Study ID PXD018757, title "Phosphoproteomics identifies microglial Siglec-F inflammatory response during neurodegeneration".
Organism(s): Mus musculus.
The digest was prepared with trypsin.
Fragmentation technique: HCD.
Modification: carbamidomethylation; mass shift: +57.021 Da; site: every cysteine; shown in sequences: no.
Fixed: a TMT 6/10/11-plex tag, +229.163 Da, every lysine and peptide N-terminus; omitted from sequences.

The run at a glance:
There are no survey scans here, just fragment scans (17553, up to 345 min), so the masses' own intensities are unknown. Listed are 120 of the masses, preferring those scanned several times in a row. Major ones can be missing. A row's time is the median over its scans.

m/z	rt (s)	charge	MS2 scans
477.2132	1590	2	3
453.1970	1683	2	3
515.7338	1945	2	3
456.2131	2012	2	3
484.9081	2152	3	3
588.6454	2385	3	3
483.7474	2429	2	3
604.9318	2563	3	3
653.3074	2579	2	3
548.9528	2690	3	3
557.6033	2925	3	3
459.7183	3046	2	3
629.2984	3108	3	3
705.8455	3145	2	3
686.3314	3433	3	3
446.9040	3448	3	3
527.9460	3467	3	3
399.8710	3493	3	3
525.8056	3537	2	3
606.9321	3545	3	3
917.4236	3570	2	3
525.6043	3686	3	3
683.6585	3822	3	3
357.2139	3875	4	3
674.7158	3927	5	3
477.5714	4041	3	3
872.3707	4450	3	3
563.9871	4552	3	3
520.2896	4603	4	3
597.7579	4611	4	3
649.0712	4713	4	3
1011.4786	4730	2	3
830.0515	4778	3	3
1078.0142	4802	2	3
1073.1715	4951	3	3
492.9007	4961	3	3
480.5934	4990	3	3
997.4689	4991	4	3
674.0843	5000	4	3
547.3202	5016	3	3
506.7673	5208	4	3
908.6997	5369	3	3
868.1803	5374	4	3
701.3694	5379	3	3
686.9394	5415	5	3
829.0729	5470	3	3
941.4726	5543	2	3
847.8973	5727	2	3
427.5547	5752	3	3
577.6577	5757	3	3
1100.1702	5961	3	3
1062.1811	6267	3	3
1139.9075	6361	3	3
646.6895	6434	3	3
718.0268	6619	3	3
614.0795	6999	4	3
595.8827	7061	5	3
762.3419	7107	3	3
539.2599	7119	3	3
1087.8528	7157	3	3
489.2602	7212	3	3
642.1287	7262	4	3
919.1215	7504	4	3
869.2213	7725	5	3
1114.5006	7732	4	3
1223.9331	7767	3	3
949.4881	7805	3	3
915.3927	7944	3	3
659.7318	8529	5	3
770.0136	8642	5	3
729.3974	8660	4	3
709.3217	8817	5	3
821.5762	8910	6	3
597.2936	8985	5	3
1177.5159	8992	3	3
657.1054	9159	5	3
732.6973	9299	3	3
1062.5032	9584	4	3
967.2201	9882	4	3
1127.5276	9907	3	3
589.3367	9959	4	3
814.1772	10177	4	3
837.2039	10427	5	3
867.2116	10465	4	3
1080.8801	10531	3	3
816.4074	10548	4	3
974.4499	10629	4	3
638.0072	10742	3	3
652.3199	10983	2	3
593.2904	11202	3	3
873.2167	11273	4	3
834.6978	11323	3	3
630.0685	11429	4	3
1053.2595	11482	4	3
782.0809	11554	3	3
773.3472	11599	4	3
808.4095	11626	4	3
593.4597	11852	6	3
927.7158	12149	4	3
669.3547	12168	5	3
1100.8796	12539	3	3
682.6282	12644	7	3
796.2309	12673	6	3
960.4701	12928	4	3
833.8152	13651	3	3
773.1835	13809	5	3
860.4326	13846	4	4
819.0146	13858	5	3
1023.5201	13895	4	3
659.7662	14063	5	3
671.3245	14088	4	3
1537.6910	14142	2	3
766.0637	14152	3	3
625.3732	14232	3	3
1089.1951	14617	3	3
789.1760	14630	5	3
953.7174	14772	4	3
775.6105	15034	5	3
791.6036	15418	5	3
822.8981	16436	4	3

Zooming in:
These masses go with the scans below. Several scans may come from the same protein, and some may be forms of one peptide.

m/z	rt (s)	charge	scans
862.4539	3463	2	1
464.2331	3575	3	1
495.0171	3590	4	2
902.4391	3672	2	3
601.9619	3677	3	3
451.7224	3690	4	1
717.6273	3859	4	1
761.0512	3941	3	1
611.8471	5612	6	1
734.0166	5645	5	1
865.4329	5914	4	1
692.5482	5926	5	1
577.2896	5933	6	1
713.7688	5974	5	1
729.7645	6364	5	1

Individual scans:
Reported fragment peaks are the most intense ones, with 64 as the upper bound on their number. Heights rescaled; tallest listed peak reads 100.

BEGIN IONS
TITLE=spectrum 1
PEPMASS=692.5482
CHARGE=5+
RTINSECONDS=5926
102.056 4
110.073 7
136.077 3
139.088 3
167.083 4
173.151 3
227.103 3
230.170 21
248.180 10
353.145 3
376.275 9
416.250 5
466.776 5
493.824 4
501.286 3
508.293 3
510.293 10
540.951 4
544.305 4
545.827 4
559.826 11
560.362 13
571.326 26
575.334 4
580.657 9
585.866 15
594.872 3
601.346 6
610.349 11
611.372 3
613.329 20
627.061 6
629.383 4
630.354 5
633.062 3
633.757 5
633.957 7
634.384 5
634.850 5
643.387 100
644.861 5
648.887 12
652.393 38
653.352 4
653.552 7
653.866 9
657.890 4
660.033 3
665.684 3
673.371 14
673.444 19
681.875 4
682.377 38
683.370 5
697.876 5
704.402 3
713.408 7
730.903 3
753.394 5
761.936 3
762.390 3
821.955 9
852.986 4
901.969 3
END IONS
Potential peptides:
* DKTESVTSGPLS(ph)PEGS(ph)PSKS(ph)PSK (85%)
Source protein: Beta-adducin (Add2, Q9QYB8)
Identified fragments:
imm(E): 102.06
intact tag: 230.17
y1: 376.28
b4^2: 466.78
y5-H3PO4^2: 493.82
b5-H2O^2: 501.29
b5^2: 510.29
b6^2: 559.83
y3: 560.36
y7-H3PO4^2: 585.87
b7-H2O^2: 601.35
b7^2: 610.35
y4-H3PO4: 629.38
y7^2: 634.85
b8-H2O^2: 644.86
b8^2: 653.87
b9-H2O^2: 673.37
b9^2: 682.38
y9-H3PO4^2: 697.88
b10^2: 730.90
y10-H3PO4^2: 762.39
b12-H3PO4^2: 821.96

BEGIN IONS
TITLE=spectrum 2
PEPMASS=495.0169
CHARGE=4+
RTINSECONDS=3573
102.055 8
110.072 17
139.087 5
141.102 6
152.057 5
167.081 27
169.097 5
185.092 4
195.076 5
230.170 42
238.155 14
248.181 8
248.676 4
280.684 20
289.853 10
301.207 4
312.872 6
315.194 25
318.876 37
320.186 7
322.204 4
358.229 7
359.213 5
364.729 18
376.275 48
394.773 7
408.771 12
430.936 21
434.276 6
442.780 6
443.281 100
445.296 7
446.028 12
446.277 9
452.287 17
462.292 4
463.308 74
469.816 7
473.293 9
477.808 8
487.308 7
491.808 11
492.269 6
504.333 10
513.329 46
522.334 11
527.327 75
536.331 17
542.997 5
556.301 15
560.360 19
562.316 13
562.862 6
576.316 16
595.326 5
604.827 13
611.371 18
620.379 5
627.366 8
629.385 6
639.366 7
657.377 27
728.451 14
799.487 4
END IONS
Potential peptides:
* AGTKS(ph)PAVS(ph)PSK (98%)
Source protein: Beta-adducin (Add2, Q9QYB8)
Identified fragments:
internal PA-CO: 141.10
internal PS-H2O: 167.08
internal PA: 169.10
internal PS: 185.09
intact tag: 230.17
y3^2: 280.68
b1: 301.21
y4-H3PO4^2: 315.19
b2: 358.23
y5-H3PO4^2: 364.73
y1: 376.28
b4^2: 408.77
b5-H3PO4^2: 443.28
y2-H2O: 445.30
y2-NH3: 446.28
y2: 463.31
b6-H3PO4^2: 491.81
b5^2: 492.27
b7-H3PO4^2: 527.33
y3: 560.36
b7^2: 576.32
y4-H3PO4: 629.39
y5-H3PO4: 728.45
y6-H3PO4: 799.49

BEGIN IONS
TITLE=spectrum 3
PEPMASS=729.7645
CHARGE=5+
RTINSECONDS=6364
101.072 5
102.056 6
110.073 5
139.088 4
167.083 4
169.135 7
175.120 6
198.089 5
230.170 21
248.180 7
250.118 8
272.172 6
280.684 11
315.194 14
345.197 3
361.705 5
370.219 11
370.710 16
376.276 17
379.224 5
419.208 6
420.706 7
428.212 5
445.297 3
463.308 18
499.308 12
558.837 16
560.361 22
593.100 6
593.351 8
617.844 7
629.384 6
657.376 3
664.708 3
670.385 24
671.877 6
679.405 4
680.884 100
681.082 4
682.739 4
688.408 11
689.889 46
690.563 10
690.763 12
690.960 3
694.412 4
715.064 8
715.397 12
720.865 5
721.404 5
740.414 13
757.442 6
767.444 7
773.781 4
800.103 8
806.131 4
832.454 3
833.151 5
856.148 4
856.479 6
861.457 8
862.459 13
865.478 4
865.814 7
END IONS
Potential peptides:
* DIATEKPGS(ph)PVKST(ph)PAS(ph)PVQS(ph)PSK (50%)
* DIATEKPGS(ph)PVKS(ph)TPAS(ph)PVQS(ph)PSK (25%)
* DIATEKPGS(ph)PVKS(ph)T(ph)PASPVQS(ph)PSK (10%)
Too few site-determining ions to place the modification firmly.
Source protein: Beta-adducin (Add2, Q9QYB8)
Identified fragments (first sequence):
imm(Q): 101.07
imm(E): 102.06
intact tag: 230.17
y3-NH3^2: 272.17
y3^2: 280.68
y4-H3PO4^2: 315.19
b1: 345.20
y1: 376.28
y5-H3PO4^2: 379.22
y5-H2O^2: 419.21
y5^2: 428.21
y2-H2O: 445.30
y2: 463.31
b6^2: 558.84
y3: 560.36
y4-H3PO4: 629.38
b9-H3PO4^2: 670.39
y5-H3PO4: 757.44

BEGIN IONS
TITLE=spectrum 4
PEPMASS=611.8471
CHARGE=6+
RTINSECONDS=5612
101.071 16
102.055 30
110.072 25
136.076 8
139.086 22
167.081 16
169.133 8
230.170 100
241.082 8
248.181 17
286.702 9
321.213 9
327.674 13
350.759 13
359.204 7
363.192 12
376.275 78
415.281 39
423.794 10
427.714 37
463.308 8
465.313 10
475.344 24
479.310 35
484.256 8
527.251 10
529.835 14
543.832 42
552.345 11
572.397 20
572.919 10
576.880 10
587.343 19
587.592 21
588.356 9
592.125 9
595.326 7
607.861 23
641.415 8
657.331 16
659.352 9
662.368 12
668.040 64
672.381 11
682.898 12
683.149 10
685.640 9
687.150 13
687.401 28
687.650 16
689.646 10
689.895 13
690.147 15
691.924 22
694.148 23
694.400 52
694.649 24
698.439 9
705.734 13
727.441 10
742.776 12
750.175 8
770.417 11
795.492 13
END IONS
Potential peptides:
* KLEQEQEGEKDIATEKPGS(ph)PVK (99%)
Source protein: Beta-adducin (Add2, Q9QYB8)
Identified fragments:
imm(Q): 101.07
imm(E): 102.06
intact tag: 230.17
y3^2: 286.70
y4-H3PO4^2: 321.21
b2^2: 350.76
y1: 376.28
b3^2: 415.28
y2: 475.34
b4^2: 479.31
b5^2: 543.83
y3: 572.40
y7-H3PO4^2: 576.88
internal TEK: 588.36
b6^2: 607.86
y4-H3PO4: 641.42
internal GEKD: 659.35
b11^3: 668.04
b7^2: 672.38
y9-H3PO4^2: 691.92
y5-H3PO4: 698.44
b12^3: 705.73
y10-H3PO4^2: 727.44
y6-H3PO4: 795.49

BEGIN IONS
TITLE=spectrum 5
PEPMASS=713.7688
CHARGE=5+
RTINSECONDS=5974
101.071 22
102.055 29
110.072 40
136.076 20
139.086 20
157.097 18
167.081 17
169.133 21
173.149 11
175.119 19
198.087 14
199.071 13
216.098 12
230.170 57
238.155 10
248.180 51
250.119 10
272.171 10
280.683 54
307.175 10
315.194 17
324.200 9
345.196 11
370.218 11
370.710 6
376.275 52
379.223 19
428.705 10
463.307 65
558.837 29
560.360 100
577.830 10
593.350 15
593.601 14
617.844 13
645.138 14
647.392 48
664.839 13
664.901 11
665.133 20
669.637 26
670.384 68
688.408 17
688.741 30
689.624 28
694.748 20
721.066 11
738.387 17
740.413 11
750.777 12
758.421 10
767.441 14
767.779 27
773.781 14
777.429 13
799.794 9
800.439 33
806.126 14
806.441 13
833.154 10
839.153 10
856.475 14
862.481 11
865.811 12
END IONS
Potential peptides:
* DIATEKPGS(ph)PVKST(ph)PAS(ph)PVQSPSK (45%)
* DIATEKPGS(ph)PVKS(ph)TPAS(ph)PVQSPSK (25%)
* DIATEKPGS(ph)PVKS(ph)T(ph)PASPVQSPSK (10%)
Too few site-determining ions to place the modification firmly.
Source protein: Beta-adducin (Add2, Q9QYB8)
Identified fragments (first sequence):
imm(Q): 101.07
imm(E): 102.06
intact tag: 230.17
y3-NH3^2: 272.17
y3^2: 280.68
y4-H2O^2: 315.19
y4^2: 324.20
b1: 345.20
y1: 376.28
y5-H2O^2: 379.22
y2: 463.31
b6^2: 558.84
y3: 560.36
y4: 647.39
b9-H3PO4^2: 670.38
y5-NH3: 758.42

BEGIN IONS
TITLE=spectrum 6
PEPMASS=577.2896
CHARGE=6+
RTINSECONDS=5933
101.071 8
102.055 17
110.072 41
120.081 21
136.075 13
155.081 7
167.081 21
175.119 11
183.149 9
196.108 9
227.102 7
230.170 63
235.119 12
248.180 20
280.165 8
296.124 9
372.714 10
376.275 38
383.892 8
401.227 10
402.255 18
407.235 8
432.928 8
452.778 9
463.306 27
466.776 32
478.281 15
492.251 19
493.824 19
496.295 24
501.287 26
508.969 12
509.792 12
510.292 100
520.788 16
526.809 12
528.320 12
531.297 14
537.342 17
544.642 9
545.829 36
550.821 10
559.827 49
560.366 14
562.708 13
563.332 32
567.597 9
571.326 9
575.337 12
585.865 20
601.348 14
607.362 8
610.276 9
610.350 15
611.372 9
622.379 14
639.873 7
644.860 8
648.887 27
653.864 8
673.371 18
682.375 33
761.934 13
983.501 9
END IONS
Potential peptides:
* DKTESVTSGPLS(ph)PEGS(ph)PSKS(ph)PSK (40%)
* DKTESVTS(ph)GPLS(ph)PEGSPSKS(ph)PSK (15%)
* DKTESVTS(ph)GPLSPEGS(ph)PSKS(ph)PSK (15%)
* DKTES(ph)VTSGPLS(ph)PEGSPSKS(ph)PSK (10%)
Too few site-determining ions to place the modification firmly.
Source protein: Beta-adducin (Add2, Q9QYB8), if the peptide is right
Identified fragments (first sequence):
imm(E): 102.06
internal GP: 155.08
internal PE: 227.10
intact tag: 230.17
y1: 376.28
b3^2: 402.26
y2: 463.31
b4^2: 466.78
y5-H3PO4^2: 493.82
b5-H2O^2: 501.29
b5^2: 510.29
y6-H3PO4^2: 537.34
b6-H2O^2: 550.82
b6^2: 559.83
y3: 560.37
y7-H3PO4^2: 585.87
b7-H2O^2: 601.35
b7^2: 610.35
b8-H2O^2: 644.86
b8^2: 653.86
b9-H2O^2: 673.37
b9^2: 682.38

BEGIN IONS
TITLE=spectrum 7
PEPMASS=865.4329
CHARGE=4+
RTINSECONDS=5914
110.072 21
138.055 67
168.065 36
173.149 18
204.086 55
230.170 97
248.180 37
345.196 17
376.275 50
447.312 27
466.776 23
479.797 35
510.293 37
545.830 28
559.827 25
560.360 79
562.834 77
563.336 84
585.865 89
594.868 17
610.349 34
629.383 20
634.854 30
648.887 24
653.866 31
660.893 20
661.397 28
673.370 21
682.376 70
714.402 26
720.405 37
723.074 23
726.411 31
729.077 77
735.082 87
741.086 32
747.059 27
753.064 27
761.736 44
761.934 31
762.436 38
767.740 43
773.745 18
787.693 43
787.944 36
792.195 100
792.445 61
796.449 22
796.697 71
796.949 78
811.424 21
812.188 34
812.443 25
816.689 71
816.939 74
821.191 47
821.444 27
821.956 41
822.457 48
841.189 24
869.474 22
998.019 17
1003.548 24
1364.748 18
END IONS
Same neutral mass as scan 1, in a different charge state and at about the same time. The peaks in common include scan 1's b5^2, b6^2, b7^2, b8^2, b9^2, y1, y3 and y7^2.
Potential peptides:
* DKTESVTSGPLS(ph)PEGS(ph)PSKS(ph)PSK (95%)
Source protein: Beta-adducin (Add2, Q9QYB8)
Identified fragments:
intact tag: 230.17
b1: 345.20
y1: 376.28
b4^2: 466.78
b5^2: 510.29
b6^2: 559.83
y3: 560.36
y7-H3PO4^2: 585.87
b7^2: 610.35
y4-H3PO4: 629.38
y7^2: 634.85
b8^2: 653.87
b9-H2O^2: 673.37
b9^2: 682.38
b12-H3PO4^2: 821.96
b12-H3PO4^2 iso1: 822.46

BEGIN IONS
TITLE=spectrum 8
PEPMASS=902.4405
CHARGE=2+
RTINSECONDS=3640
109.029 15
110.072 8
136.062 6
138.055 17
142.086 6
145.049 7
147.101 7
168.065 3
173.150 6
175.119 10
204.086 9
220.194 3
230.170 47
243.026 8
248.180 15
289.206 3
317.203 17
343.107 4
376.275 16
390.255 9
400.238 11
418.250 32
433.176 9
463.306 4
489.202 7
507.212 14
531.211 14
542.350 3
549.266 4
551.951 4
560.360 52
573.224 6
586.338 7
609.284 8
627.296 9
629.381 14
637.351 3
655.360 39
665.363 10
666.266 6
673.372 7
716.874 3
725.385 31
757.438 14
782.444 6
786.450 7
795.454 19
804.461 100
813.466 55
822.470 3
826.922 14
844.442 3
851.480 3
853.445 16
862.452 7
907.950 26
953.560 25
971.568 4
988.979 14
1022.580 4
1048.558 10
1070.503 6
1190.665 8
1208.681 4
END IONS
Potential peptides:
* STPAS(ph)PVQS(ph)PSK (99%)
Source protein: Beta-adducin (Add2, Q9QYB8)
Identified fragments:
intact tag: 230.17
a1: 289.21
b1: 317.20
y1: 376.28
a2: 390.26
b2-H2O: 400.24
b2: 418.25
y2: 463.31
y3-H2O: 542.35
y3: 560.36
b4: 586.34
y4-H3PO4: 629.38
b5-H3PO4: 655.36
y5-H3PO4: 757.44
b7-H3PO4: 851.48
prec-H3PO4^2: 853.45
y7-H3PO4: 953.56

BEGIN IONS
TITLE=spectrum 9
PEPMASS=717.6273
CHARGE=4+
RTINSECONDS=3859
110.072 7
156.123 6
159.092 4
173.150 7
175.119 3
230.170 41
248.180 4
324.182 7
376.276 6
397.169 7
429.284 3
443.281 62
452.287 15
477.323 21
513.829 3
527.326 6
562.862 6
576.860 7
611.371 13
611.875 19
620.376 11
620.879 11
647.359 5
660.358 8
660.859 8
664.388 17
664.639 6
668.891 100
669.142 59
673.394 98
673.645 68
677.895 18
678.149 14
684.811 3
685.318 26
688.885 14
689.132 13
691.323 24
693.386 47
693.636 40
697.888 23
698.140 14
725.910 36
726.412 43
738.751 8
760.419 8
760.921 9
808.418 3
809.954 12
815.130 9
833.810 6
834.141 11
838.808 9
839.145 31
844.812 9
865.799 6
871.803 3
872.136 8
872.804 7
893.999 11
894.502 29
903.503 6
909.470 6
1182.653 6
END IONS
Potential peptides:
* AGTKS(ph)PAVS(ph)PSKTSEDTK (85%)
Source protein: Beta-adducin (Add2, Q9QYB8)
Identified fragments:
intact tag: 230.17
y1: 376.28
b5-H3PO4^2: 443.28
y2: 477.32
b7-H3PO4^2: 527.33
b8-H3PO4^2: 576.86
b9-H3PO4^2: 660.36
b9-H3PO4^2 iso1: 660.86
y9^2: 725.91
y9^2 iso1: 726.41
y10-H3PO4^2: 760.42
y10-H3PO4^2 iso1: 760.92
y5: 808.42
y11-H3PO4^2: 809.95
y13-H3PO4^2: 894.00
y6: 909.47

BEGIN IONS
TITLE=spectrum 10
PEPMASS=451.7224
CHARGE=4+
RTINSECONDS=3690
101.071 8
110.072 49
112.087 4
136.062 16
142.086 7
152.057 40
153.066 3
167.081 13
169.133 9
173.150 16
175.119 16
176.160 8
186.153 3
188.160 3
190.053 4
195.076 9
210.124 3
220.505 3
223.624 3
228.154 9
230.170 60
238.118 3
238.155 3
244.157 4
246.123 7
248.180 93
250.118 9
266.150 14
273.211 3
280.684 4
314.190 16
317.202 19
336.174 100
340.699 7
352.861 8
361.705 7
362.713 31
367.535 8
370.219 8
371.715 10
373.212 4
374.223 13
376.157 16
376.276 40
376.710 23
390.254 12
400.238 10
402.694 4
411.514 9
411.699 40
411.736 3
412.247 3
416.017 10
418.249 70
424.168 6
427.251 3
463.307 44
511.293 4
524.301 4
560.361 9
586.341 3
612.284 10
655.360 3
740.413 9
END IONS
The same neutral mass as scan 8, at another charge. Shared peaks include that scan's b1, b2, b4, y1, y2 and y3.
Potential peptides:
* STPAS(ph)PVQS(ph)PSK (99%)
Source protein: Beta-adducin (Add2, Q9QYB8)
Identified fragments:
imm(Q): 101.07
intact tag: 230.17
y3^2: 280.68
b1: 317.20
y1: 376.28
a2: 390.25
b2-H2O: 400.24
b2: 418.25
y2: 463.31
y3: 560.36
b4: 586.34
b5-H3PO4: 655.36

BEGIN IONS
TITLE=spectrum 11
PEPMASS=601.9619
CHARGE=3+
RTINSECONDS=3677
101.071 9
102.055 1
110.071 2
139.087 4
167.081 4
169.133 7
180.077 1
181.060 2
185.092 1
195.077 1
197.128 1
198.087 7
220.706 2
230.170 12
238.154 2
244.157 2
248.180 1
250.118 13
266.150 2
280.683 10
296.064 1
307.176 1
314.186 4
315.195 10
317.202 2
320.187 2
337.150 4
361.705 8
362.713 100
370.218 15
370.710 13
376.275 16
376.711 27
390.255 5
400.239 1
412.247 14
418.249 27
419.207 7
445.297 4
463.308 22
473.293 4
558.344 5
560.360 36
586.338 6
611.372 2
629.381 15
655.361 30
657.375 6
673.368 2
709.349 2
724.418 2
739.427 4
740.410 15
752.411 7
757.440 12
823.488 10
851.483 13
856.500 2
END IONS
The same neutral mass as scan 8, in a different charge state. The peaks in common include that scan's b1, b2, b4, y1, y2 and y3.
Potential peptides:
* STPAS(ph)PVQS(ph)PSK (99%)
Source protein: Beta-adducin (Add2, Q9QYB8)
Identified fragments:
imm(Q): 101.07
internal PS-H2O: 167.08
internal PV-CO: 169.13
internal PS: 185.09
internal PV: 197.13
intact tag: 230.17
y3^2: 280.68
internal QS(ph): 296.06
y4-H3PO4^2: 315.20
b1: 317.20
y1: 376.28
a2: 390.26
b2-H2O: 400.24
b2: 418.25
y5-H2O^2: 419.21
y2-H2O: 445.30
y2: 463.31
a4: 558.34
y3: 560.36
b4: 586.34
y4-H3PO4: 629.38
b5-H3PO4: 655.36
y4-H2O: 709.35
b6-H3PO4: 752.41
y5-H3PO4: 757.44
b7-H3PO4: 851.48
y6-H3PO4: 856.50

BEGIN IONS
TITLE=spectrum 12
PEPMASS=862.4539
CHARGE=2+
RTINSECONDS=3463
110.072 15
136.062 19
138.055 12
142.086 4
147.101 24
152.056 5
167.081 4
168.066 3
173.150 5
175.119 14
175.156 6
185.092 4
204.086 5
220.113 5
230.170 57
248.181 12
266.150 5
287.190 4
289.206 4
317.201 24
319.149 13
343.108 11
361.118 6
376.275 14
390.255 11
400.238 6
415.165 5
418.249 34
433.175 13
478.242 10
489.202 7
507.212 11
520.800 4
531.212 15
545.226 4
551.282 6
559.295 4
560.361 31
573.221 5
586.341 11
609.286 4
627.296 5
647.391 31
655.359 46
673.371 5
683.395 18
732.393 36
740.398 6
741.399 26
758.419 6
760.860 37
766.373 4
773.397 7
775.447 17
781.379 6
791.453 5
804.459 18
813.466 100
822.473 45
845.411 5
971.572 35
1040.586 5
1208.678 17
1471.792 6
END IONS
Compared with scan 10, the neutral mass is about 79.97 Da lighter. The peaks in common include scan 10's b1, b2, b4, y1 and y3.
Potential peptides:
* STPAS(ph)PVQSPSK (99%)
Source protein: Beta-adducin (Add2, Q9QYB8)
Identified fragments:
internal SP-H2O: 167.08
internal SP: 185.09
intact tag: 230.17
a1: 289.21
b1: 317.20
y1: 376.28
a2: 390.26
b2-H2O: 400.24
b2: 418.25
y8-H3PO4^2: 520.80
y3: 560.36
b4: 586.34
y4: 647.39
b5-H3PO4: 655.36
y5-NH3: 758.42
y5: 775.45
prec-H3PO4^2: 813.47
y7: 971.57
y8-H3PO4: 1040.59
y10-H3PO4: 1208.68

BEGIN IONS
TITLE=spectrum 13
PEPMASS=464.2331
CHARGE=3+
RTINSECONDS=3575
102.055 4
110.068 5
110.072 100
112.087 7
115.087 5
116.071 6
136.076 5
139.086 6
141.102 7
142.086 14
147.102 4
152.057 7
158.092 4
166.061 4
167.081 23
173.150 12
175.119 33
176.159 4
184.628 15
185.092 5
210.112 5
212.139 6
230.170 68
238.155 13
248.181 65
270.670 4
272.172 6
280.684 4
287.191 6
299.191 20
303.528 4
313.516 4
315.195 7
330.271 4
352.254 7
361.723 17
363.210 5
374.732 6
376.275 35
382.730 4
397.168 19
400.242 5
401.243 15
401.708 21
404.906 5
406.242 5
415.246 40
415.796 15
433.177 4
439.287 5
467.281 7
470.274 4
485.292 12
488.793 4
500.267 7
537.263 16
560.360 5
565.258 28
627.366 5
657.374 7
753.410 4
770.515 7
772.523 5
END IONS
Compared with scan 2, this peptide measures about 586.36 Da lighter. Shared peaks include scan 2's y1, y3 and y3^2.
Potential peptides:
* S(ph)PAVS(ph)PSK (99%)
Source protein: Beta-adducin (Add2, Q9QYB8)
Identified fragments:
intact tag: 230.17
y3-NH3^2: 272.17
y3^2: 280.68
y4-H3PO4^2: 315.20
y1: 376.28
b1: 397.17
b3-H3PO4: 467.28
a3: 537.26
y3: 560.36
b3: 565.26

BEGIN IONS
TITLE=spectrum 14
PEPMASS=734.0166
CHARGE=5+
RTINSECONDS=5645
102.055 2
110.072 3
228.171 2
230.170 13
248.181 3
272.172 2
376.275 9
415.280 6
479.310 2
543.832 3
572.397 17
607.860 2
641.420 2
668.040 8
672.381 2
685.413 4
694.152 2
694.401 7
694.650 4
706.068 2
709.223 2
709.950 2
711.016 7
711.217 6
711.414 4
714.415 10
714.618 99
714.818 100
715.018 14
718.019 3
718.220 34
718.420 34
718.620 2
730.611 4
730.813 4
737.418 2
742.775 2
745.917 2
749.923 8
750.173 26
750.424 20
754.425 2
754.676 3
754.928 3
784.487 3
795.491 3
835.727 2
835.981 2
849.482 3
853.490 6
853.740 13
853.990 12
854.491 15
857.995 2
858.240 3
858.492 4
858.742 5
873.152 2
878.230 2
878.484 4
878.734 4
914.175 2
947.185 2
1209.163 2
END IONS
The same neutral mass as scan 4, at another charge. The peaks in common include that scan's b3^2, b4^2, b5^2, b6^2, b7^2, b11^3, y1 and y3.
Potential peptides:
* KLEQEQEGEKDIATEKPGS(ph)PVK (90%)
Source protein: Beta-adducin (Add2, Q9QYB8)
Identified fragments:
imm(E): 102.06
intact tag: 230.17
y1: 376.28
b3^2: 415.28
b4^2: 479.31
b5^2: 543.83
y3: 572.40
b6^2: 607.86
y4-H3PO4: 641.42
b11^3: 668.04
b7^2: 672.38
prec-H3PO4^5: 714.42
prec-NH3^5: 730.61
prec-NH3^5 iso1: 730.81
y6-H3PO4: 795.49

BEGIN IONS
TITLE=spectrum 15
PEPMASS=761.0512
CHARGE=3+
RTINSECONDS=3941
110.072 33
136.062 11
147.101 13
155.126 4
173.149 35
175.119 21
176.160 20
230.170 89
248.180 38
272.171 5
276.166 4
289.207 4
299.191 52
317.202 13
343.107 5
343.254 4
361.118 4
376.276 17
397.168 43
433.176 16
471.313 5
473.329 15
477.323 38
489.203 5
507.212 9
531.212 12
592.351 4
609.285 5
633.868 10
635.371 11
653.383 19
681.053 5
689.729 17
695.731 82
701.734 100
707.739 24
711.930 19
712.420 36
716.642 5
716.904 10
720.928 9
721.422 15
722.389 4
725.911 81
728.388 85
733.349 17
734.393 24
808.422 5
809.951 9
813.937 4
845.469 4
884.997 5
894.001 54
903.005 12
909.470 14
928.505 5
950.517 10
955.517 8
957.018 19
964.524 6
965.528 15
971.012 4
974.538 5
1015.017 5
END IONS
Against scan 9, this peptide measures about 586.35 Da lighter. Shared peaks include that scan's y1, y2, y5, y6 and y9^2.
Potential peptides:
* S(ph)PAVS(ph)PSKTSEDTK (90%)
* S(ph)PAVSPS(ph)KTSEDTK (5%)
Too few site-determining ions to place the modification firmly.
Source protein: Beta-adducin (Add2, Q9QYB8)
Identified fragments (first sequence):
intact tag: 230.17
y1: 376.28
b1: 397.17
y2: 477.32
y3: 592.35
y7^2: 633.87
y9-H2O^2: 716.90
y9^2: 725.91
prec-H3PO4^3: 728.39
b5-H3PO4: 733.35
y5: 808.42
y11-H3PO4^2: 809.95
y12-H3PO4^2: 845.47
y13-H3PO4^2: 894.00
y6: 909.47

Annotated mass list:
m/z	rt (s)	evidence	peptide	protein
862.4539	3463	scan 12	STPAS(ph)PVQSPSK	Add2
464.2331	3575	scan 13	S(ph)PAVS(ph)PSK	Add2
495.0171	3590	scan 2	AGTKS(ph)PAVS(ph)PSK	Add2
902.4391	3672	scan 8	STPAS(ph)PVQS(ph)PSK	Add2
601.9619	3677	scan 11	STPAS(ph)PVQS(ph)PSK	Add2
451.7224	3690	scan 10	STPAS(ph)PVQS(ph)PSK	Add2
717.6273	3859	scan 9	AGTKS(ph)PAVS(ph)PSKTSEDTK	Add2
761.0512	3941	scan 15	S(ph)PAVS(ph)PSKTSEDTK (site uncertain)	Add2
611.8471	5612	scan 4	KLEQEQEGEKDIATEKPGS(ph)PVK	Add2
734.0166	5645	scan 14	KLEQEQEGEKDIATEKPGS(ph)PVK	Add2
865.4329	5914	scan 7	DKTESVTSGPLS(ph)PEGS(ph)PSKS(ph)PSK	Add2
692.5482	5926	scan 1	DKTESVTSGPLS(ph)PEGS(ph)PSKS(ph)PSK	Add2
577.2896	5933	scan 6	DKTESVTSGPLS(ph)PEGS(ph)PSKS(ph)PSK (only a guess)	Add2, if the peptide is right
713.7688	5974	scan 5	DIATEKPGS(ph)PVKST(ph)PAS(ph)PVQSPSK (site uncertain)	Add2
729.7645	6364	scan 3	DIATEKPGS(ph)PVKST(ph)PAS(ph)PVQS(ph)PSK (site uncertain)	Add2

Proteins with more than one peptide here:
- Scans 1, 2, 3, 4, 5, 7, 8, 9, 10, 11, 12, 13, 14 and 15: 8 peptides of Beta-adducin (Add2, Q9QYB8). These scans cover residues 576-627 and 681-703 of its 725 residues. Scan 6 may belong here too.